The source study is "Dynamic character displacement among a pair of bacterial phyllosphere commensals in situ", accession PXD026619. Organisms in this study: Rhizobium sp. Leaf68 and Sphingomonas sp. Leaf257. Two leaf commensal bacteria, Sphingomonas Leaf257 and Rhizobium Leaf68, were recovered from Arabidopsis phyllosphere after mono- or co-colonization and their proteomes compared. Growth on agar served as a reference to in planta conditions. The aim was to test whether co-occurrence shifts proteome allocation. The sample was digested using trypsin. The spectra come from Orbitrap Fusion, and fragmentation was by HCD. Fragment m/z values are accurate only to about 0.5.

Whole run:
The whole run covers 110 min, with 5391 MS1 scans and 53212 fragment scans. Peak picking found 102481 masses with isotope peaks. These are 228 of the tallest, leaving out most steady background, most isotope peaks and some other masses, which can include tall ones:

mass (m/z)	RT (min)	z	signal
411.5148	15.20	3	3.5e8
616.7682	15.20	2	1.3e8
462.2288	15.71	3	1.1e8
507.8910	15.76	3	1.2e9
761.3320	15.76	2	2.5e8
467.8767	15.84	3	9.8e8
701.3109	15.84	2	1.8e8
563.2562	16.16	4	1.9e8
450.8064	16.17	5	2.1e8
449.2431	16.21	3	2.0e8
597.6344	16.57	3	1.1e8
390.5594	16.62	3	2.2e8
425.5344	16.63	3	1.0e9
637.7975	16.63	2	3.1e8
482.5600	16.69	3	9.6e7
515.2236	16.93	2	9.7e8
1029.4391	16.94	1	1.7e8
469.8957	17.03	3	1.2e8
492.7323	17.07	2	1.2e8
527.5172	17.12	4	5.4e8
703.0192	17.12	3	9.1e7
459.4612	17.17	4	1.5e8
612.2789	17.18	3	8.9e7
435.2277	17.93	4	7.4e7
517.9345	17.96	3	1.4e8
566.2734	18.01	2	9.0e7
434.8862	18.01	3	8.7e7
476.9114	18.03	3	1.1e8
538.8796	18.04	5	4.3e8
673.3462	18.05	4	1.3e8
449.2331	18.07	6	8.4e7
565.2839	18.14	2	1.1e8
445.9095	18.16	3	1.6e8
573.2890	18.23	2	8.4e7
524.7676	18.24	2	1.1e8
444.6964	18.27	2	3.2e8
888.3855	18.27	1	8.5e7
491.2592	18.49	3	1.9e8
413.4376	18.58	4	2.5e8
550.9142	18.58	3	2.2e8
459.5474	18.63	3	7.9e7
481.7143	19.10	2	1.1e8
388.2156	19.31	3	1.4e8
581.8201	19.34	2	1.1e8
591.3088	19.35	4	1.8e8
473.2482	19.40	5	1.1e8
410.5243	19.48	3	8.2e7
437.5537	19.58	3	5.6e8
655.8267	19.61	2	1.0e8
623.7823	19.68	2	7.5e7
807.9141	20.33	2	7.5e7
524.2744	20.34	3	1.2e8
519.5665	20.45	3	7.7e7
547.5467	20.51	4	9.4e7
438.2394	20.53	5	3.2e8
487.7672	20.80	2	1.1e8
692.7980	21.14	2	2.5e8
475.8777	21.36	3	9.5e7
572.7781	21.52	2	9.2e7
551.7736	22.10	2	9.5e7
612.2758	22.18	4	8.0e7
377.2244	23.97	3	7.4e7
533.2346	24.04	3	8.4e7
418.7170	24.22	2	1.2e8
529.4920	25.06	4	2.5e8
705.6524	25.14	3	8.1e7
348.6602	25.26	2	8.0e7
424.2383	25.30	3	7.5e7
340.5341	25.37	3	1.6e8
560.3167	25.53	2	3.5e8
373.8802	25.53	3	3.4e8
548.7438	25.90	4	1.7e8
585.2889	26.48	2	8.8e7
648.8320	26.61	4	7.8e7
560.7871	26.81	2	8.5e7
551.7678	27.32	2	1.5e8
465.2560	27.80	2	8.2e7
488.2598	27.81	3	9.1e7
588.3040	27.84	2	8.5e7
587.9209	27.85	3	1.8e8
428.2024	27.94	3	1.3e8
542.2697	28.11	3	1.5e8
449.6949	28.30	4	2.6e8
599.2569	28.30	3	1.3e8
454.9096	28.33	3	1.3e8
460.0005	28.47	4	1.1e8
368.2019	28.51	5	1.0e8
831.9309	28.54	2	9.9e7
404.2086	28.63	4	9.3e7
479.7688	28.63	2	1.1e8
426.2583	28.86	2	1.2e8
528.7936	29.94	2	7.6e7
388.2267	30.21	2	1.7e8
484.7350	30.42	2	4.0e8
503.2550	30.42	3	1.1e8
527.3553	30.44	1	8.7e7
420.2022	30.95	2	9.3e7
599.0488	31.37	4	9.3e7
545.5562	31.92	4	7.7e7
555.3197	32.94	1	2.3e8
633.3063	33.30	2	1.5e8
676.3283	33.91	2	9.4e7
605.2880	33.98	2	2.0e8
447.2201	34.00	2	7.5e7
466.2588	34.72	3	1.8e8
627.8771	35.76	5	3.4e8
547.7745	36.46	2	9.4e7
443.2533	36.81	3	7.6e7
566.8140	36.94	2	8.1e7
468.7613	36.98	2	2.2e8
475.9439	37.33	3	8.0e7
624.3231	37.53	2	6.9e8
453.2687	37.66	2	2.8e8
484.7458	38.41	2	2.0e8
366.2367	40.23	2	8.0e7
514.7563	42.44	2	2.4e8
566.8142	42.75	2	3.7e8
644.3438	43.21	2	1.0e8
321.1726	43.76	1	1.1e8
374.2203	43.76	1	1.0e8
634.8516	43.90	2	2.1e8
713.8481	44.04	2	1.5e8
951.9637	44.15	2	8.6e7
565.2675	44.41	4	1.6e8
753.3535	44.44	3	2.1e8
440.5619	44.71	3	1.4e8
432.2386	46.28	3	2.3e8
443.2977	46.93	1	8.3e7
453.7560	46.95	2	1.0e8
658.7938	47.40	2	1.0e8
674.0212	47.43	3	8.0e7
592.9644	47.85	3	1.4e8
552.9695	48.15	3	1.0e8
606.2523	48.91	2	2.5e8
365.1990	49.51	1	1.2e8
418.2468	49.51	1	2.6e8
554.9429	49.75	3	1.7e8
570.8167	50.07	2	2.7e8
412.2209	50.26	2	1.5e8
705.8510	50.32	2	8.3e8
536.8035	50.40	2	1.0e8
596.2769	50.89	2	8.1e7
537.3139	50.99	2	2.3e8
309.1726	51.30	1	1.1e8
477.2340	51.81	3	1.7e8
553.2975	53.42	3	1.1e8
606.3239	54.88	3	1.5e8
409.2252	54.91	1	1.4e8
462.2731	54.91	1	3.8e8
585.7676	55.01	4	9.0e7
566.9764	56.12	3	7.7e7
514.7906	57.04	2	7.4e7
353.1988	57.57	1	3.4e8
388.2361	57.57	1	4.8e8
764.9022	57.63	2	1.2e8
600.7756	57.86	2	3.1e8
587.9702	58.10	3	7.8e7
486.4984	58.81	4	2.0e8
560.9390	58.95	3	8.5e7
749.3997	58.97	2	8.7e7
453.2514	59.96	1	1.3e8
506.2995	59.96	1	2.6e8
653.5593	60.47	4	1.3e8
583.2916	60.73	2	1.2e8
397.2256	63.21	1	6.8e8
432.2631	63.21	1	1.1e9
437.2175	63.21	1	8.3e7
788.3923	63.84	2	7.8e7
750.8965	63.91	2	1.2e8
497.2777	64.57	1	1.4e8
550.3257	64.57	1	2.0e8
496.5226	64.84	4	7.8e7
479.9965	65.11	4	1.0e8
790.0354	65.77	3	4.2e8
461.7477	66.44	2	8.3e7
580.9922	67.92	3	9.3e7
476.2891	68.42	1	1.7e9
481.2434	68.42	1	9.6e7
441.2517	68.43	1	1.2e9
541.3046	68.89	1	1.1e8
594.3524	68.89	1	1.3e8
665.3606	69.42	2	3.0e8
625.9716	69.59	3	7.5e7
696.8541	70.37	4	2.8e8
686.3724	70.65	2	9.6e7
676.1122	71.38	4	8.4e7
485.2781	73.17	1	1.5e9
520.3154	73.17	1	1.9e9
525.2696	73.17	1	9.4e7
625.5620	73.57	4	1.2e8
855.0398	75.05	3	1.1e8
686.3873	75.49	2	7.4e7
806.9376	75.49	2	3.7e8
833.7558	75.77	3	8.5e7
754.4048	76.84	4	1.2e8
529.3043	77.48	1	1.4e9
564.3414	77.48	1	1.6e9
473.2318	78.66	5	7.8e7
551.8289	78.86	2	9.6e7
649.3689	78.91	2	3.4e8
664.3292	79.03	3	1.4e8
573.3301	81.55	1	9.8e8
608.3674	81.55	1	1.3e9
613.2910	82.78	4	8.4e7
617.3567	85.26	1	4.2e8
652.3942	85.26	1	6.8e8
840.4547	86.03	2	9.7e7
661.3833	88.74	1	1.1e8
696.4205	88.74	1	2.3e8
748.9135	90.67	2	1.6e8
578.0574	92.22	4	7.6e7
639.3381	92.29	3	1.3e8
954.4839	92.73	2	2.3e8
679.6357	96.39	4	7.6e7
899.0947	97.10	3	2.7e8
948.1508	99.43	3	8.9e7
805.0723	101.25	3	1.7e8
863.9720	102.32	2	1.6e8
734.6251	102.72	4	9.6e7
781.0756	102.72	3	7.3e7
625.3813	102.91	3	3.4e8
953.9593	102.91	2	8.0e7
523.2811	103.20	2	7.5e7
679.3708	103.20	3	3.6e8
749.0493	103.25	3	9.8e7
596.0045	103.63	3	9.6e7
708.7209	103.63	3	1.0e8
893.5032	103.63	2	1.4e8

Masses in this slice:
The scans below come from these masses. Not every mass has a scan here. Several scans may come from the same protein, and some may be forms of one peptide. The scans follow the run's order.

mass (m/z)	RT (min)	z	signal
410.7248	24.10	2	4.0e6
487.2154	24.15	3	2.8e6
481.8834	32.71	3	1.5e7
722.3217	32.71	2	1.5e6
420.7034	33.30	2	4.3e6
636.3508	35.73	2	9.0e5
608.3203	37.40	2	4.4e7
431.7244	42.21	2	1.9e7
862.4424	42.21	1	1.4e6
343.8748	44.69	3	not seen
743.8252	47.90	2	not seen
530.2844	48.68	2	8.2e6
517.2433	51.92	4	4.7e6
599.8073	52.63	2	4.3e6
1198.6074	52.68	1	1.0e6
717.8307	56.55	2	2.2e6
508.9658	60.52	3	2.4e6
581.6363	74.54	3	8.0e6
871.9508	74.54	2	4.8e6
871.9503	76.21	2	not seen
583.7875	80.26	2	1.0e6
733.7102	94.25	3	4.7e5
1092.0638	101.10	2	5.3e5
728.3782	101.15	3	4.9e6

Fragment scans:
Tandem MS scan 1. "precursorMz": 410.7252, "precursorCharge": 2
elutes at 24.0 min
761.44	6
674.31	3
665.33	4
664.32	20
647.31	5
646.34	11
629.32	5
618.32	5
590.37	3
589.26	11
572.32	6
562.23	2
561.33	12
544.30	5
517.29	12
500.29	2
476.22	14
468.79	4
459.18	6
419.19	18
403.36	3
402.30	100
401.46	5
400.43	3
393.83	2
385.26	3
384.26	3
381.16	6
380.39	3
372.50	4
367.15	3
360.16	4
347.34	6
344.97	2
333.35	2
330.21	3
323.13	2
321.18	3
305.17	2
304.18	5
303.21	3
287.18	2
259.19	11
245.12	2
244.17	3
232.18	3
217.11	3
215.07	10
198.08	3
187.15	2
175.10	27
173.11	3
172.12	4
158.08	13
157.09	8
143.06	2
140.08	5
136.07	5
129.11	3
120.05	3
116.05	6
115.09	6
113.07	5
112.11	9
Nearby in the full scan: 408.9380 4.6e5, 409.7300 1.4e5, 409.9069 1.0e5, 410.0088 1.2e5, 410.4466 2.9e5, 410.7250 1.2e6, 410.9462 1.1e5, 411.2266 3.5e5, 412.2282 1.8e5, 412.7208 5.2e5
Shortlist:
* RFDVAGR (confidence 0.99)
From: histidine kinase (HNP52_002877, A0A7W7NSC3, Sphingomonas kyeonggiensis)
Peak labels:
y1+: 175.10
y6+: 664.32
b3+: 419.19
y1-NH3+: 158.08
y5+: 517.29
a5+: 561.33
b5+: 589.26
b6+: 646.34
y5++: 259.19
y2-NH3+: 215.07
y1-H2O+: 157.09
b5-NH3+: 572.32
b2+: 304.18
a6+: 618.32
b6-NH3+: 629.32
y6+ isotope: 665.33
imm F: 120.05
b5+ isotope: 590.37
y2+: 232.18
a1+: 129.11
y3+: 303.21
b2-NH3+: 287.18

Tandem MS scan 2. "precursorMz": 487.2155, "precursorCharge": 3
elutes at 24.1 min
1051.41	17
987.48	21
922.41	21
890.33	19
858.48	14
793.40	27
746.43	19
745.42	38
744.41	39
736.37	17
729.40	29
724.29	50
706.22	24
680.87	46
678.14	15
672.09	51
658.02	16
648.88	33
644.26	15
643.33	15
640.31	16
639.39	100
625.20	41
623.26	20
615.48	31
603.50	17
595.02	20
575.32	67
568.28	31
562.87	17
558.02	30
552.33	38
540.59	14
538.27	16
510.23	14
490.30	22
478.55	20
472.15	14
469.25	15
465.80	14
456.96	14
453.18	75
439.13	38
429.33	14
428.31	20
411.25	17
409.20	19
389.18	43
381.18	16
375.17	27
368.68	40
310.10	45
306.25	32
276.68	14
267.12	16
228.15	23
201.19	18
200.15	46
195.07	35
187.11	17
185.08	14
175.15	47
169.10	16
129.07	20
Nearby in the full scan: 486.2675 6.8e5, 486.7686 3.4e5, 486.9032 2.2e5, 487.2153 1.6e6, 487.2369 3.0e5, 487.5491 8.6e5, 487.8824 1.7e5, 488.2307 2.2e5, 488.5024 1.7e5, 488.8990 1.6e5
Shortlist:
* VDGHEEGPSVM(+15.99)MR (confidence 0.70)
* VDGHEEGPSVMM(+15.99)R (confidence 0.30)
From: Small ribosomal subunit protein bS6 (rpsF, A0A147IQX6, Sphingomonas sanguinis)
Peak labels (first sequence):
y5+: 639.39
y3+: 453.18
b7+: 724.29
y1+: 175.15
y12++: 680.87
y6++: 368.68
y4+: 552.33
y2+: 306.25
y7+: 793.40
y8+: 922.41
y11++: 623.26
y10++: 595.02
b4+: 409.20
y6+: 736.37
a2+: 187.11
b8++: 411.25
y9+: 1051.41
a4+: 381.18
b5+: 538.27
y5+ isotope: 640.31
b12++: 643.33
a5+: 510.23
y4++: 276.68

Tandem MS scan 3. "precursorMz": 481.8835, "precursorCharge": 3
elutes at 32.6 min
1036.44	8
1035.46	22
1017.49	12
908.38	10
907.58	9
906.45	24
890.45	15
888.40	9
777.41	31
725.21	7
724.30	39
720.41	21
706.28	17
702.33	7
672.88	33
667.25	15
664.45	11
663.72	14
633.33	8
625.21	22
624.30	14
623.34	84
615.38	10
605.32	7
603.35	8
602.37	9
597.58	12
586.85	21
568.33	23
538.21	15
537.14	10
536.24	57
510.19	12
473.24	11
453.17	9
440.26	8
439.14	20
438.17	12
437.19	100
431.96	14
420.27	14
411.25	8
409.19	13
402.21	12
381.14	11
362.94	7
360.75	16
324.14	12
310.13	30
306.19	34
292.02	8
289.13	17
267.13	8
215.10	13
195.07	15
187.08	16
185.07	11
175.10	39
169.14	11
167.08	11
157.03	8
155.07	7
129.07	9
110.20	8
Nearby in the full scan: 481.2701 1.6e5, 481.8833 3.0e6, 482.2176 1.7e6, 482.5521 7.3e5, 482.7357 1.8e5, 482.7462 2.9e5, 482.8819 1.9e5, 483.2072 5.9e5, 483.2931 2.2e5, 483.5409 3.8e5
Shortlist:
* VDGHEEGPSVMMR (confidence 0.99)
From: Small ribosomal subunit protein bS6 (rpsF, A0A147IQX6, Sphingomonas sanguinis)
Peak labels:
y3+: 437.19
y5+: 623.34
y4+: 536.24
b7+: 724.30
y1+: 175.10
y2+: 306.19
y12++: 672.88
y7+: 777.41
y8+: 906.45
y9+: 1035.46
y10++: 586.85
y6+: 720.41
y2-NH3+: 289.13
b7-H2O+: 706.28
a2+: 187.08
y6++: 360.75
b5+: 538.21
b6+: 667.25
y5+ isotope: 624.30
b4+: 409.19
b2+: 215.10
y9-H2O+: 1017.49
b8-H2O++: 402.21
y3+ isotope: 438.17
b9+: 908.38
y11++: 615.38
y4+ isotope: 537.14
y8-H2O+: 888.40
y8+ isotope: 907.58
y9+ isotope: 1036.44
y1-H2O+: 157.03
imm H: 110.20
b8++: 411.25
b7++: 362.94
b7+ isotope: 725.21
y5-H2O+: 605.32
y6-H2O+: 702.33

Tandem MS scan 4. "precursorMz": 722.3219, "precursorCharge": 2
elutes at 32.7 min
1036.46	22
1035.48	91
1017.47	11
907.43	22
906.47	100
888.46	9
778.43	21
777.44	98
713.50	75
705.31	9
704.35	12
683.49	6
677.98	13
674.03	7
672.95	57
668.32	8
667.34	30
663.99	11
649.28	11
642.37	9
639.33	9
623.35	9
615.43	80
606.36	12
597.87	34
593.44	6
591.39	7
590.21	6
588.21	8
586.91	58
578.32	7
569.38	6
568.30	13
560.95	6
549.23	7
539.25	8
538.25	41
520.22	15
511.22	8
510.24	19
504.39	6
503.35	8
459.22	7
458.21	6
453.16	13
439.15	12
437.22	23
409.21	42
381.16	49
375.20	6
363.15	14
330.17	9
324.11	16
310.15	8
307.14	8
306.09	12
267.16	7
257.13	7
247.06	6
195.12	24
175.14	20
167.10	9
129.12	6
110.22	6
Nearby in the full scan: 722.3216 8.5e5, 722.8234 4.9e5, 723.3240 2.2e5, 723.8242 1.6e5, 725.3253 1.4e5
The same neutral mass as scan 3, at another charge and at about the same time. The peaks in common include that scan's y3+, y5+, y7+, y8+, y9+, y10++, y11++ and y12++.
Shortlist:
* VDGHEEGPSVMMR (confidence 0.99)
From: Small ribosomal subunit protein bS6 (rpsF, A0A147IQX6, Sphingomonas sanguinis)
Peak labels:
y8+: 906.47
y7+: 777.44
y9+: 1035.48
y11++: 615.43
precursor-H2O++: 713.50
y10++: 586.91
y12++: 672.95
b4+: 409.21
b5+: 538.25
b6+: 667.34
y3+: 437.22
y8+ isotope: 907.43
y9+ isotope: 1036.46
y7+ isotope: 778.43
y1+: 175.14
a5+: 510.24
b5-H2O+: 520.22
y5-NH3+ or y11-H2O++: 606.36
y2+: 306.09
y12-H2O++: 663.99
b6-H2O+: 649.28
y9-H2O+: 1017.47
a6+: 639.33
y8-H2O+: 888.46
y5+: 623.35
b6+ isotope: 668.32
b5+ isotope: 539.25
imm H: 110.22

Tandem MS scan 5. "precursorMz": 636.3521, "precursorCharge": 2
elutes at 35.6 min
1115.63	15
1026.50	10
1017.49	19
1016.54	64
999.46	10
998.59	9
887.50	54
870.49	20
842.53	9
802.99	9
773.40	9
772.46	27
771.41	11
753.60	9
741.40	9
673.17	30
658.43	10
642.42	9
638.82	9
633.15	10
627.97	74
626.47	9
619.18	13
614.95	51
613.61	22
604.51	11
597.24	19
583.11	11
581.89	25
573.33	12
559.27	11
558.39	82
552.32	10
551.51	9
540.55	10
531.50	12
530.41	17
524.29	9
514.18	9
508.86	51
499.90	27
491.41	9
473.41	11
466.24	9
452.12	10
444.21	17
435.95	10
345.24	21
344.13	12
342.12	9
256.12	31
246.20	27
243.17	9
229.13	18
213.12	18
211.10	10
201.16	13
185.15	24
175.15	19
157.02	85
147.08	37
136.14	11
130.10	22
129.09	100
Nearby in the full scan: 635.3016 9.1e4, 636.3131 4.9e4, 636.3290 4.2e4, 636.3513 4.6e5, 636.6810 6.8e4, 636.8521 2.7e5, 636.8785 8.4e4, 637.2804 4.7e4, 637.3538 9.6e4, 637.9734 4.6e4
Shortlist:
* (+43.01)-IVEDNQGKVVK (confidence 0.85)
From: Small ribosomal subunit protein bS6 (rpsF, A0A147IQX6, Sphingomonas sanguinis)
Peak labels:
a1+: 129.09
b1+: 157.02
y10++: 558.39
y9+: 1016.54
y8+: 887.50
y9++: 508.86
y1+: 147.08
b2+: 256.12
y7+: 772.46
y2+: 246.20
y3+: 345.24
y8-NH3+: 870.49
y9+ isotope: 1017.49
b5-NH3+: 597.24
y2-NH3+: 229.13
y5+: 530.41
y8++: 444.21
y10+: 1115.63
y4+: 473.41
y6+: 658.43
b9+: 1026.50
y9-NH3+: 999.46
y7+ isotope: 773.40

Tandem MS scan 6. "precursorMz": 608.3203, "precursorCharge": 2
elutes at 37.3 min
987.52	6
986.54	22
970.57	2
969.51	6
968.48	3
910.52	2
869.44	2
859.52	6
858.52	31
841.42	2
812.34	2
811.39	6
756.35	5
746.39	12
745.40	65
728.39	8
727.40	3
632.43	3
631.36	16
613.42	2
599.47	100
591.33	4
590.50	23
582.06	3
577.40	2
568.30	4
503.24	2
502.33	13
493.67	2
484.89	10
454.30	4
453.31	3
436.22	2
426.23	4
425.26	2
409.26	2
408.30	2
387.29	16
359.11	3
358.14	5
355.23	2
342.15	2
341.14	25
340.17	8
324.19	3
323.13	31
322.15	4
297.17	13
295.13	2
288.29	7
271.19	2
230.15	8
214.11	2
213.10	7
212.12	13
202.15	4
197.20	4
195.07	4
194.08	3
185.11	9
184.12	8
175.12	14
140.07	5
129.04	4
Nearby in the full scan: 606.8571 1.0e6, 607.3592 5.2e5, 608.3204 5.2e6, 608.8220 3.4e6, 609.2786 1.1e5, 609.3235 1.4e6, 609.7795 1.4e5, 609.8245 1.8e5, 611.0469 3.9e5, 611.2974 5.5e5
Shortlist:
* QTQINEDVIR (confidence 0.99)
From: Small ribosomal subunit protein bS6 (rpsF, A0A147IQX6, Sphingomonas sanguinis)
Peak labels:
precursor-H2O++: 599.47
y6+: 745.40
y7+: 858.52
b3-NH3+: 341.14
y8+: 986.54
y3+: 387.29
y5+: 631.36
y1+: 175.12
b2-H2O+: 212.12
y4+: 502.33
y6+ isotope: 746.39
y8-H2O++: 484.89
b3-H2O+: 340.17
b2+: 230.15
y6-NH3+: 728.39
y2+: 288.29
y8-NH3+: 969.51
y7+ isotope: 859.52
y8+ isotope: 987.52
b7-H2O+: 811.39
b3+: 358.14
b4-NH3+: 454.30
a2+: 202.15
b5-NH3+: 568.30
b4-H2O+: 453.31
y5+ isotope: 632.43
y8-H2O+: 968.48
y6-H2O+: 727.40
y8-NH3+ isotope: 970.57
y2-NH3+: 271.19
y4+ isotope: 503.24
y7-NH3+: 841.42
b8-H2O+: 910.52

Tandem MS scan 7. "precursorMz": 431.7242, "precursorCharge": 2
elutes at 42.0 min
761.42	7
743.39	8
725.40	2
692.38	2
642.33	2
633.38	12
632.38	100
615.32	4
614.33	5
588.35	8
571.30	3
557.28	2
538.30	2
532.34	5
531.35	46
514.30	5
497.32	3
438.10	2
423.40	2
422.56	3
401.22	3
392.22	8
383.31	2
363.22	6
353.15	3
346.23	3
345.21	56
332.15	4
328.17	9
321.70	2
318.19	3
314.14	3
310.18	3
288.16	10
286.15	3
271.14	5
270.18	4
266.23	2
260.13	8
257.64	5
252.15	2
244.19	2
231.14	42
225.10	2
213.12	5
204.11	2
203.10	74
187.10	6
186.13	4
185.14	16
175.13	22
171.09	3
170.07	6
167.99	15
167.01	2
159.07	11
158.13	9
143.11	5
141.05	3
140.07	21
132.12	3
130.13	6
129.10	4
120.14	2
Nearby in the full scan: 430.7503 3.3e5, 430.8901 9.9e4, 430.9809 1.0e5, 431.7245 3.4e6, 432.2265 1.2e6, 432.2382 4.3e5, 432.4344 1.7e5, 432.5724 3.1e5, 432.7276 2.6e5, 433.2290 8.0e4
Shortlist:
* TETWGLR (confidence 0.99)
From: Small ribosomal subunit protein bS6 (rpsF, A0A147IQX6, Sphingomonas sanguinis)
Peak labels:
y5+: 632.38
a2+: 203.10
y3+: 345.21
y4+: 531.35
b2+: 231.14
y1+: 175.13
y5+ isotope: 633.38
imm W: 159.07
y2+: 288.16
y3-NH3+: 328.17
y1-NH3+: 158.13
y6-H2O+: 743.39
y6+: 761.42
y4-NH3+: 514.30
y4+ isotope: 532.34
b2-H2O+: 213.12
y5-H2O+: 614.33
y2-H2O+: 270.18
b3+: 332.15
b3-H2O+: 314.14
y4++: 266.23
b5-H2O+: 557.28

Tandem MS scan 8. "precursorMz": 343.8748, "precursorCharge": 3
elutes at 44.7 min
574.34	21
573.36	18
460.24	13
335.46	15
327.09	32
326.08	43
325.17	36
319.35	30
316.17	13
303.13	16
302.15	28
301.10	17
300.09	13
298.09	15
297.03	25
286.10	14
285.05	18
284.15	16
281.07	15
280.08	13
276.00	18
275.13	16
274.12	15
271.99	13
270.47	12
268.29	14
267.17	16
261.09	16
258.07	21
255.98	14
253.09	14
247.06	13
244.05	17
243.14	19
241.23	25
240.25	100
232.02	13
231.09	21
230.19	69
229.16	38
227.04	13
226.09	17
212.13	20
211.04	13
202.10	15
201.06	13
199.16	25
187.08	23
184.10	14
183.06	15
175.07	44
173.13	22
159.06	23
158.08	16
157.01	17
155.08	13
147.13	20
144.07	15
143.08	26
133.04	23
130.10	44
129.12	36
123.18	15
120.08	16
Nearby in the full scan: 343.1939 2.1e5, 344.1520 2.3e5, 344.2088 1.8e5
Shortlist: no reliable match

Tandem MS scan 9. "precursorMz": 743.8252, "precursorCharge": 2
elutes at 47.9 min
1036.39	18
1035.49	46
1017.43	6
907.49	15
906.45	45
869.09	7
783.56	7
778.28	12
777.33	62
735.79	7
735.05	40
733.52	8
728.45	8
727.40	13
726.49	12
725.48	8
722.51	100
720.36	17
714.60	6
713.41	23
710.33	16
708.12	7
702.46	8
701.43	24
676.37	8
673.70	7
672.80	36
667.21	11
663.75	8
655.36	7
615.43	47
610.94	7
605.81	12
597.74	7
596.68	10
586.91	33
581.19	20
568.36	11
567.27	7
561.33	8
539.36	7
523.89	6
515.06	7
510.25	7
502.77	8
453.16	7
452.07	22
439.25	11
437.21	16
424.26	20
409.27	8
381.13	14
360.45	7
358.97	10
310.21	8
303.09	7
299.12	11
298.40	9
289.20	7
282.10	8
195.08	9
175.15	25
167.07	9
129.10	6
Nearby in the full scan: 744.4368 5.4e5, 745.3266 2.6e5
Relative to scan 4, this peptide measures about 43.01 Da heavier. The peaks in common include that scan's y1+, y3+, y7+, y8+, y9+, y10++, y11++ and y12++. Shifted by that mass: that scan's b4+ to 452.07, b5+ to 581.19, b6+ to 710.33.
Shortlist:
* (+43.01)-VDGHEEGPSVMMR (confidence 0.85)
From: Small ribosomal subunit protein bS6 (rpsF, A0A147IQX6, Sphingomonas sanguinis)
Peak labels:
y7+: 777.33
y11++: 615.43
y9+: 1035.49
y8+: 906.45
precursor-H2O++: 735.05
y12++: 672.80
y10++: 586.91
y1+: 175.15
b4+: 452.07
b5+: 581.19
a4+: 424.26
y9+ isotope: 1036.39
y6+: 720.36
b6+: 710.33
y3+: 437.21
y8+ isotope: 907.49
y7+ isotope: 778.28
y12-H2O++: 663.75
b4+ isotope: 453.16
y2-NH3+: 289.20
y9-H2O+: 1017.43

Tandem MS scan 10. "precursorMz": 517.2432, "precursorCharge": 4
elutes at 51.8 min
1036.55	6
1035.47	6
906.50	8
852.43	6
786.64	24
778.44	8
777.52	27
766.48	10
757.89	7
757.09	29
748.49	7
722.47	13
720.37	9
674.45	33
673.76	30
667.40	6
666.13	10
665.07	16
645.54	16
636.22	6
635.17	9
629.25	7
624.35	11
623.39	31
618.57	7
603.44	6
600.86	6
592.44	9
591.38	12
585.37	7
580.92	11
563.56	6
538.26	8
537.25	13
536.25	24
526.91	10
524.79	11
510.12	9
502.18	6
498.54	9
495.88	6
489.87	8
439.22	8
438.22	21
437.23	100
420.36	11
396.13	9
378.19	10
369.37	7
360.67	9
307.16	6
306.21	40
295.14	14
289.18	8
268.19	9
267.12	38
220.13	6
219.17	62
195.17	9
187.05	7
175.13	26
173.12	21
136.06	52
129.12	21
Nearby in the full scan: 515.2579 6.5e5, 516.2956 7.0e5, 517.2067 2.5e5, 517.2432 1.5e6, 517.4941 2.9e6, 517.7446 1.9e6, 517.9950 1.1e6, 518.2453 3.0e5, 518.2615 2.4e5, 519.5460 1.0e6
Compared with scan 4, the neutral mass is about 622.31 Da heavier. The peaks in common include that scan's y1+, y2+, y3+, y8+ and y9+.
Shortlist:
* YMTVKVDGHEEGPSVMMR (confidence 0.99)
From: Small ribosomal subunit protein bS6 (rpsF, A0A147IQX6, Sphingomonas sanguinis)
Peak labels:
y3+: 437.23
y3++: 219.17
imm Y: 136.06
y2+: 306.21
a2+: 267.12
y5+ or b5+: 623.39
b12++: 673.76
b14-H2O++: 757.09
y7+ or y14-H2O++: 777.52
y1+: 175.13
y4+: 536.25
y14++: 786.64
y3+ isotope: 438.22
b12-H2O++: 665.07
b11++: 645.54
b2+: 295.14
y16+++: 591.38
b10++: 580.92
y14+++: 524.79
b3-H2O+: 378.19
y6+: 720.37
y17+++: 635.17
b3+: 396.13
y8+: 906.50
y2-NH3+: 289.18
y9+: 1035.47

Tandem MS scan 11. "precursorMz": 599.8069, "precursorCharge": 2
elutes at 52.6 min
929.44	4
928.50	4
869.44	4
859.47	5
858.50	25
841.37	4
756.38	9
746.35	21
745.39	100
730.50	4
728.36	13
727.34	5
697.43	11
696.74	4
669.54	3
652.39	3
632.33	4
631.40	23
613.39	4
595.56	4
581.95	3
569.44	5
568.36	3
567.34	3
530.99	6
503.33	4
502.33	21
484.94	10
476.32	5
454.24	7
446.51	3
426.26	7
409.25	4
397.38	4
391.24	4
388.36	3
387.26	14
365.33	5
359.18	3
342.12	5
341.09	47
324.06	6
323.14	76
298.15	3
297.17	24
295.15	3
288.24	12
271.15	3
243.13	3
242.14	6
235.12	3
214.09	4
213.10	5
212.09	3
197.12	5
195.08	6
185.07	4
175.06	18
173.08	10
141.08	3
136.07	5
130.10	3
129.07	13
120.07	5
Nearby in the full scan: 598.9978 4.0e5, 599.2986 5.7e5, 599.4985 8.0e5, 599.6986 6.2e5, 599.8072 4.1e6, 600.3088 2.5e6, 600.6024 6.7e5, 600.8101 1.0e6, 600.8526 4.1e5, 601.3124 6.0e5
Relative to scan 6, this peptide measures about 17.03 Da lighter. The peaks in common include that scan's y1+, y2+, y3+, y4+, y5+, y6+ and y7+. Shifted by that mass: that scan's b2+ to 213.10, b3+ to 341.09.
Shortlist:
* (-17.03)-QTQINEDVIR (confidence 0.99)
From: Small ribosomal subunit protein bS6 (rpsF, A0A147IQX6, Sphingomonas sanguinis)
Peak labels:
y6+: 745.39
b3-H2O+: 323.14
b3+: 341.09
y7+: 858.50
y5+: 631.40
y4+: 502.33
y6+ isotope: 746.35
y1+: 175.06
y3+: 387.26
y6-NH3+: 728.36
y2+: 288.24
b6+: 697.43
y8-H2O++: 484.94
b4+: 454.24
a4+: 426.26
b2-H2O+: 195.08
y7+ isotope: 859.47
b2+: 213.10
y6-H2O+: 727.34
y5-H2O+: 613.39
y5+ isotope: 632.33
a2+: 185.07
y4+ isotope: 503.33
y2-NH3+: 271.15
y3+ isotope: 388.36

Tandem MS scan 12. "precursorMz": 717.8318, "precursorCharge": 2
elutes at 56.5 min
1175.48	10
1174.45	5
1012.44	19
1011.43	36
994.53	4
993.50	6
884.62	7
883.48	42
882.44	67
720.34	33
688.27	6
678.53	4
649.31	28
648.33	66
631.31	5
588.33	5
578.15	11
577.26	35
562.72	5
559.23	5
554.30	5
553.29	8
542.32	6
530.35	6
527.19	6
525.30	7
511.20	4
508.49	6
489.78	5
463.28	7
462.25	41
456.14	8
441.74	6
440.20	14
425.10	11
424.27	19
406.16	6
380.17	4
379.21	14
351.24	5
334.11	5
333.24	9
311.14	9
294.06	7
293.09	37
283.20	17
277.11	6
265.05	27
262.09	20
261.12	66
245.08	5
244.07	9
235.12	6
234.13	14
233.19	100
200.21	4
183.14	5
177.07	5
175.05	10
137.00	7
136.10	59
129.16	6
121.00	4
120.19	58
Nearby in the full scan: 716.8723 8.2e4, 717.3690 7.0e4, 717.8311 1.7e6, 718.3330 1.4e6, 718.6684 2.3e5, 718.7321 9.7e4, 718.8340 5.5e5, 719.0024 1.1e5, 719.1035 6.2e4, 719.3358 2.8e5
Shortlist:
* LFYEYAADEASR (confidence 0.99)
From: Glycosidase (N4G62_12525, A0ABU5LSD9, Sphingomonas sanguinis)
Peak labels:
a2+: 233.19
y8+: 882.44
b2+: 261.12
y6+: 648.33
imm Y: 136.10
imm F: 120.19
y8+ isotope: 883.48
y4+: 462.25
y9+: 1011.43
y5+: 577.26
y6+ isotope: 649.31
y9+ isotope: 1012.44
b3+: 424.27
y5+ isotope: 578.15
y1+: 175.05
y3+: 333.24
y2-H2O+ or b2-NH3+: 244.07
b4+: 553.29
y4+ isotope: 463.28
a4+: 525.30
b3-H2O+: 406.16
y8++: 441.74
y9-H2O+: 993.50
a5+: 688.27
y6-NH3+: 631.31
y10+: 1174.45
y5-H2O+: 559.23
y9-H2O+ isotope: 994.53

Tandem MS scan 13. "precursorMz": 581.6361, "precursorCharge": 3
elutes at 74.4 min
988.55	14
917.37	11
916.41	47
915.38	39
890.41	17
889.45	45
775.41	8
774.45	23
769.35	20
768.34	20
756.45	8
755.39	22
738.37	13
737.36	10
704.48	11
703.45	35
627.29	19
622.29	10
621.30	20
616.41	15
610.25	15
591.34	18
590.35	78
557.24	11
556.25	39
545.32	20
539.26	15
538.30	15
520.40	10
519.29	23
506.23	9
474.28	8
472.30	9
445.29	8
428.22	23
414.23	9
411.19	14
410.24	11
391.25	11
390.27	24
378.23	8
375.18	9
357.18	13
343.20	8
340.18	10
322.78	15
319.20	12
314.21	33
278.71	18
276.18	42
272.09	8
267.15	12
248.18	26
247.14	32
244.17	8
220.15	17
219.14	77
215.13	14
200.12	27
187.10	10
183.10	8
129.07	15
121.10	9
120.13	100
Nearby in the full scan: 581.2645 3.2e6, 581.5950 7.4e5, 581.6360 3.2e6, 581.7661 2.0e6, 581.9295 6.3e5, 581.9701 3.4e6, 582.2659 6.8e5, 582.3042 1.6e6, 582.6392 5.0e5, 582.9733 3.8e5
Shortlist:
* QDLAQAQVDALAEAATK (confidence 0.99)
From: Small ribosomal subunit protein bS6 (rpsF, A0A147IQX6, Sphingomonas sanguinis)
Peak labels:
y6+: 590.35
y9+: 889.45
b5+: 556.25
y7+: 703.45
b6++: 314.21
y2+: 248.18
y4+: 390.27
y5+: 519.29
y8+: 774.45
b4+: 428.22
b7+: 755.39
b6+: 627.29
y6+ isotope: 591.34
y9+ isotope: 890.41
y1-H2O+: 129.07
b5-NH3+: 539.26
b6-NH3+: 610.25
b5-H2O+: 538.30
y10+: 988.55
b4-NH3+: 411.19
b7-NH3+: 738.37
b3+: 357.18
y3+: 319.20
y7+ isotope: 704.48
b4-H2O+: 410.24
b5+ isotope: 557.24
b3-NH3+: 340.18
b7-H2O+: 737.36
y5+ isotope: 520.40
y8+ isotope: 775.41
b2+: 244.17
b7+ isotope: 756.45
y9++: 445.29
b7++: 378.23

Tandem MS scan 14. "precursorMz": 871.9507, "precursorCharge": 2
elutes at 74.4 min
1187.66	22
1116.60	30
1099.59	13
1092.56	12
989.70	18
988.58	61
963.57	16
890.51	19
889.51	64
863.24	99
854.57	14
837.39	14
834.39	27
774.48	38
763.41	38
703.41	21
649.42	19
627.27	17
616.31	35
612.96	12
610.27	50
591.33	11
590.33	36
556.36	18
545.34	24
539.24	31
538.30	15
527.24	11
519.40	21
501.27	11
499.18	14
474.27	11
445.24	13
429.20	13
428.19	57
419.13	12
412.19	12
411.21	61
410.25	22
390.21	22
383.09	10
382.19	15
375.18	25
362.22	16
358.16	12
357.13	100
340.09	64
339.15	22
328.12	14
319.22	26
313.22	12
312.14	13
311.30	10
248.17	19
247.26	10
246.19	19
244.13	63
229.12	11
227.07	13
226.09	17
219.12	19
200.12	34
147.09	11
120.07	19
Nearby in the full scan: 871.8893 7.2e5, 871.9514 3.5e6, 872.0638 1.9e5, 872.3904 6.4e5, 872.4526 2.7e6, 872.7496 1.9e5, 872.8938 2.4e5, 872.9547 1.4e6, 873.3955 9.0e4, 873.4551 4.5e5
Same neutral mass as scan 13, at another charge and at about the same time. The peaks in common include scan 13's y4+, y5+, y6+, y7+, y8+, y9+, y9++ and y10+.
Shortlist:
* QDLAQAQVDALAEAATK (confidence 0.99)
From: Small ribosomal subunit protein bS6 (rpsF, A0A147IQX6, Sphingomonas sanguinis)
Peak labels:
b3+: 357.13
precursor-H2O++: 863.24
b3-NH3+: 340.09
y9+: 889.51
b2+: 244.13
b4-NH3+: 411.21
y10+: 988.58
b4+: 428.19
b6-NH3+: 610.27
y8+: 774.48
y6+: 590.33
b5-NH3+: 539.24
y11+: 1116.60
y3+: 319.22
y4+: 390.21
b4-H2O+: 410.25
b3-H2O+: 339.15
y12+: 1187.66
y5+: 519.40
y7+: 703.41
y9+ isotope: 890.51
y2+: 248.17
b5+: 556.36
y10+ isotope: 989.70
b6+: 627.27
b2-H2O+: 226.09
b5-H2O+: 538.30
b8+: 854.57
b8-NH3+: 837.39
y11-NH3+: 1099.59
b4+ isotope: 429.20
y9++: 445.24
b3+ isotope: 358.16
b4-NH3+ isotope: 412.19
y1+: 147.09
y6+ isotope: 591.33
y5-H2O+: 501.27

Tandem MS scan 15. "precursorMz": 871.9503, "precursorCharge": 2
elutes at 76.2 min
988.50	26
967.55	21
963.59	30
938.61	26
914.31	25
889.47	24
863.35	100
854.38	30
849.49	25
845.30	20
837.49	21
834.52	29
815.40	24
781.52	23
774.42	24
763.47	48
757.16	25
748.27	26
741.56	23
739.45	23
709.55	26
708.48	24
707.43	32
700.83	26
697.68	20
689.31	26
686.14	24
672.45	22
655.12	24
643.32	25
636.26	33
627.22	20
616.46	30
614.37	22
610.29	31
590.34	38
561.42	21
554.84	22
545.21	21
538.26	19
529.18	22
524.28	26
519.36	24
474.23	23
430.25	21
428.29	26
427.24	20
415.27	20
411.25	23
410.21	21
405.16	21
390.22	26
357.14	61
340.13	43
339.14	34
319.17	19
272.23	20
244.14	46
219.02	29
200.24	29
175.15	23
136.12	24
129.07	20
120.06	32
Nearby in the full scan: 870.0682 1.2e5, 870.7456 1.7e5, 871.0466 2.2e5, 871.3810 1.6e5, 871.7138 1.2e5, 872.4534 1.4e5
The same neutral mass as scan 13, in a different charge state, but 2 min later. Shared peaks include that scan's b6+, y3+, y4+, y5+, y6+, y8+, y9+ and y10+.
Shortlist:
* QDLAQAQVDALAEAATK (confidence 0.99)
From: Small ribosomal subunit protein bS6 (rpsF, A0A147IQX6, Sphingomonas sanguinis)
Peak labels:
precursor-H2O++: 863.35
b3+: 357.14
b2+: 244.14
b3-NH3+: 340.13
y6+: 590.34
b3-H2O+: 339.14
b6-NH3+: 610.29
b8+: 854.38
y10+: 988.50
y4+: 390.22
b4+: 428.29
y9+: 889.47
y8+: 774.42
y5+: 519.36
b4-NH3+: 411.25
b4-H2O+: 410.21
b6+: 627.22
y1-H2O+: 129.07
b5-H2O+: 538.26
y3+: 319.17

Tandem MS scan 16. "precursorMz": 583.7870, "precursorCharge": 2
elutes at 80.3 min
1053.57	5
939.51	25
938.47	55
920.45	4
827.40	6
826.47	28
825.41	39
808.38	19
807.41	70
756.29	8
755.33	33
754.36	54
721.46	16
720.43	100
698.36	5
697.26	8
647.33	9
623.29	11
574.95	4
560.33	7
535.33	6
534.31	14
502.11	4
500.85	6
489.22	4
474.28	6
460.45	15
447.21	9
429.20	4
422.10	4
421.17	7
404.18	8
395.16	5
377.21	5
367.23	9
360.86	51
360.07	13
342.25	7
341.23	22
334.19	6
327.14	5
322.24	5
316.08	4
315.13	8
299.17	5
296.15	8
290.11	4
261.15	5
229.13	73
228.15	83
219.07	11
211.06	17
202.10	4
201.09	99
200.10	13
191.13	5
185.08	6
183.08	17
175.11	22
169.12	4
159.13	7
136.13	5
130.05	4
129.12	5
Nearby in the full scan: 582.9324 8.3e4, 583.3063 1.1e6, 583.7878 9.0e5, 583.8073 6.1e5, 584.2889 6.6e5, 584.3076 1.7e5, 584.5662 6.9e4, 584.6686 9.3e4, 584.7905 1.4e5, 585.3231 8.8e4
Shortlist:
* DLMSPYVWR (confidence 0.99)
From: Glycosidase (N4G62_12525, A0ABU5LSD9, Sphingomonas sanguinis)
Peak labels:
y5+: 720.43
a2+: 201.09
y6+: 807.41
y7+: 938.47
y5++: 360.86
y7+ isotope: 939.51
y1+: 175.11
y6+ isotope: 808.38
b2-H2O+: 211.06
y5+ isotope: 721.46
b3+: 360.07
y4+: 623.29
b4+: 447.21
y6++: 404.18
imm W: 159.13
imm Y: 136.13
y7-H2O+: 920.45
b4-H2O+: 429.20
precursor-H2O++: 574.95

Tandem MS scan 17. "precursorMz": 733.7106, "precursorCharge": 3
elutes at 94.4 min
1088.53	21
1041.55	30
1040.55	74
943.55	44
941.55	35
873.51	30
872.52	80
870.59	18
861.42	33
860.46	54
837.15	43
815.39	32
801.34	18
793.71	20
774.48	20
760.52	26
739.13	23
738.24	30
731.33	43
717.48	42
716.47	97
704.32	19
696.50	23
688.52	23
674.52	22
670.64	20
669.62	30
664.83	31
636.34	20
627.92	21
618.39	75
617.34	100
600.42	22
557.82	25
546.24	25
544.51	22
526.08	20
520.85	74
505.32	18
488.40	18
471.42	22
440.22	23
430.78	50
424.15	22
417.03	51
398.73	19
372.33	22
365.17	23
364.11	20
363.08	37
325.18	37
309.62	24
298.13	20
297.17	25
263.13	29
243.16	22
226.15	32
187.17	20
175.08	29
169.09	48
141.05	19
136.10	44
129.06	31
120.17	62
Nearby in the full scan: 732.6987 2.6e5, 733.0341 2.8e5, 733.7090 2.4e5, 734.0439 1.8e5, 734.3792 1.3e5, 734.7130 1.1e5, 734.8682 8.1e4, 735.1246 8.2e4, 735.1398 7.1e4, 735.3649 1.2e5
Shortlist:
* AHYVM(+15.99)LEIDAPAGVVAELER (confidence 0.99)
From: Small ribosomal subunit protein bS6 (rpsF, A0A147IQX6, Sphingomonas sanguinis)
Peak labels:
y5+: 617.34
y6+: 716.47
y8+: 872.52
y10++: 520.85
y10+: 1040.55
b7+: 860.46
b7++: 430.78
y9+: 943.55
imm Y: 136.10
b6+: 731.33
y6+ isotope: 717.48
b7+ isotope: 861.42
y7+: 815.39
y10+ isotope: 1041.55
y8+ isotope: 873.51
y1+: 175.08
y4+: 546.24
b3+: 372.33
b9+: 1088.53

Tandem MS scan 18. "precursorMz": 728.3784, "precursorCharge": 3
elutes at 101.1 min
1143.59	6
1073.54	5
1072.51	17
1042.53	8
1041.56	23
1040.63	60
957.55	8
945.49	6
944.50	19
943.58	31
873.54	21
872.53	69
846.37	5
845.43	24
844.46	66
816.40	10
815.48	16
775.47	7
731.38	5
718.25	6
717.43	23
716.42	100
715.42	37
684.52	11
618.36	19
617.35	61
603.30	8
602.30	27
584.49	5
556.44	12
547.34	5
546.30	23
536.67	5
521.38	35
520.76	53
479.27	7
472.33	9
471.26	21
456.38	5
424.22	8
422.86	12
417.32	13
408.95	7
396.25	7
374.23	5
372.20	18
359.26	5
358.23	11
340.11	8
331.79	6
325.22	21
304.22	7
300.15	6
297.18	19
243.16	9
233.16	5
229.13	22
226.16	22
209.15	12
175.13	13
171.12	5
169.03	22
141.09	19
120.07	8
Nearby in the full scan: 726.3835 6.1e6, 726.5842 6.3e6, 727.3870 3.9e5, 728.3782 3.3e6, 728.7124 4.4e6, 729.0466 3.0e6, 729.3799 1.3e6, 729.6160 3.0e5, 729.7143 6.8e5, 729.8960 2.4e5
Compared with scan 17, the neutral mass is about 16.00 Da lighter. Shared peaks include scan 17's y4+, y5+, y6+, y7+, y8+, y9+, y10+ and y10++. Shifted by that mass, divided by the ion's charge: scan 17's b6+ to 715.42, b7+ to 844.46, b7++ to 422.86, b9+ to 1072.51.
Shortlist:
* AHYVMLEIDAPAGVVAELER (confidence 0.99)
From: Small ribosomal subunit protein bS6 (rpsF, A0A147IQX6, Sphingomonas sanguinis)
Peak labels:
y6+: 716.42
y8+: 872.53
b7+: 844.46
y5+: 617.35
y10+: 1040.63
y10++: 520.76
b6+: 715.42
y9+: 943.58
b5+: 602.30
b7+ isotope: 845.43
y10+ isotope: 1041.56
y4+: 546.30
y6+ isotope: 717.43
y8+ isotope: 873.54
b4+: 471.26
y5+ isotope: 618.36
y9+ isotope: 944.50
b3+: 372.20
b9+: 1072.51
y7+: 815.48
y1+: 175.13
y3+: 417.32
y11++: 556.44
b7++: 422.86
b2+: 209.15
b6++: 358.23
y7+ isotope: 816.40
b4+ isotope: 472.33
b5+ isotope: 603.30
b8+: 957.55
b8++: 479.27
y2+: 304.22
b10+: 1143.59
b9+ isotope: 1073.54

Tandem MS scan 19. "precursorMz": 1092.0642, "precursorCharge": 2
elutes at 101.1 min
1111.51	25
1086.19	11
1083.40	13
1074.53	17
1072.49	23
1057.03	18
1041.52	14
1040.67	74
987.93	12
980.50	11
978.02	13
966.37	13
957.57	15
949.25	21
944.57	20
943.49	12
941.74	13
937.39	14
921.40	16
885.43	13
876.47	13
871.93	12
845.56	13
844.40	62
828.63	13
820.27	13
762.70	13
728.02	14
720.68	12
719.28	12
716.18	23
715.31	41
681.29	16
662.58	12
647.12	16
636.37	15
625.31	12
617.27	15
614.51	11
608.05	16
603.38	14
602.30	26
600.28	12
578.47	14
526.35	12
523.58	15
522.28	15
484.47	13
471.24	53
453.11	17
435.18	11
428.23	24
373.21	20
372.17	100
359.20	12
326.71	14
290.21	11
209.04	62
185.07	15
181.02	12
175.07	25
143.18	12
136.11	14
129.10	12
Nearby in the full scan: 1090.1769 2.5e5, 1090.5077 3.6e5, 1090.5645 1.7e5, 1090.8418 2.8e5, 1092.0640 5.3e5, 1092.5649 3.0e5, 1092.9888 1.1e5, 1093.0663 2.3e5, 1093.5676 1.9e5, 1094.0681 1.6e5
The same neutral mass as scan 18, in a different charge state and at about the same time. Recurring here: scan 18's b6+, b7+, b8+, b9+, y1+, y5+, y9+ and y10+.
Shortlist:
* AHYVMLEIDAPAGVVAELER (confidence 0.99)
From: Small ribosomal subunit protein bS6 (rpsF, A0A147IQX6, Sphingomonas sanguinis)
Peak labels:
b3+: 372.17
y10+: 1040.67
b2+: 209.04
b7+: 844.40
b4+: 471.24
b6+: 715.31
b5+: 602.30
y1+: 175.07
y11+: 1111.51
b9+: 1072.49
b6+ isotope: 716.18
b3+ isotope: 373.21
b4-H2O+: 453.11
y5+: 617.27
b8+: 957.57
imm Y: 136.11
y10+ isotope: 1041.52
b5+ isotope: 603.38
b7+ isotope: 845.56
y5-NH3+: 600.28
y9+: 943.49
a2+: 181.02

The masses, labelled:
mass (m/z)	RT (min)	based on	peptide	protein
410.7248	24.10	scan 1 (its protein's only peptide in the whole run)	RFDVAGR	histidine kinase (A0A7W7NSC3) (rests on one peptide)
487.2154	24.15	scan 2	VDGHEEGPSVM(+15.99)MR (site uncertain)	rpsF
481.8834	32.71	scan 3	VDGHEEGPSVMMR	rpsF
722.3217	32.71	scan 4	VDGHEEGPSVMMR	rpsF
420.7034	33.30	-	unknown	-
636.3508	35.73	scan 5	(+43.01)-IVEDNQGKVVK	rpsF
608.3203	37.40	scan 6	QTQINEDVIR	rpsF
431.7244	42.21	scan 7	TETWGLR	rpsF
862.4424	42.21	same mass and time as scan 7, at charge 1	TETWGLR	rpsF
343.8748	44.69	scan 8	unknown	-
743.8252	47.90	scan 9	(+43.01)-VDGHEEGPSVMMR	rpsF
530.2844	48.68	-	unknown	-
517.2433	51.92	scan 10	YMTVKVDGHEEGPSVMMR	rpsF
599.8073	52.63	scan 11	(-17.03)-QTQINEDVIR	rpsF
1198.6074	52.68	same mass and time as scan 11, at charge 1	(-17.03)-QTQINEDVIR	rpsF
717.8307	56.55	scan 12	LFYEYAADEASR	Glycosidase (A0ABU5LSD9)
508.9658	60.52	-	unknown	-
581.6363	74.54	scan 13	QDLAQAQVDALAEAATK	rpsF
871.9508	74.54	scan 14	QDLAQAQVDALAEAATK	rpsF
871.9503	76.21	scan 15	QDLAQAQVDALAEAATK	rpsF
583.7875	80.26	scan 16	DLMSPYVWR	Glycosidase (A0ABU5LSD9)
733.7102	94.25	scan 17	AHYVM(+15.99)LEIDAPAGVVAELER	rpsF
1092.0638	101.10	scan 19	AHYVMLEIDAPAGVVAELER	rpsF
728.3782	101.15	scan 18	AHYVMLEIDAPAGVVAELER	rpsF

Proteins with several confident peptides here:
- Scans 2, 3, 4, 5, 6, 7, 9, 10, 11, 13, 14, 15, 17, 18 and 19: 7 peptides of Small ribosomal subunit protein bS6 (rpsF, A0A147IQX6, Sphingomonas sanguinis). These scans cover residues 12-46 and 58-105 of its 136 residues.
- Scans 12 and 16: 2 peptides of Glycosidase (N4G62_12525, A0ABU5LSD9, Sphingomonas sanguinis). These scans cover residues 48-56 and 183-194 of its 320 residues.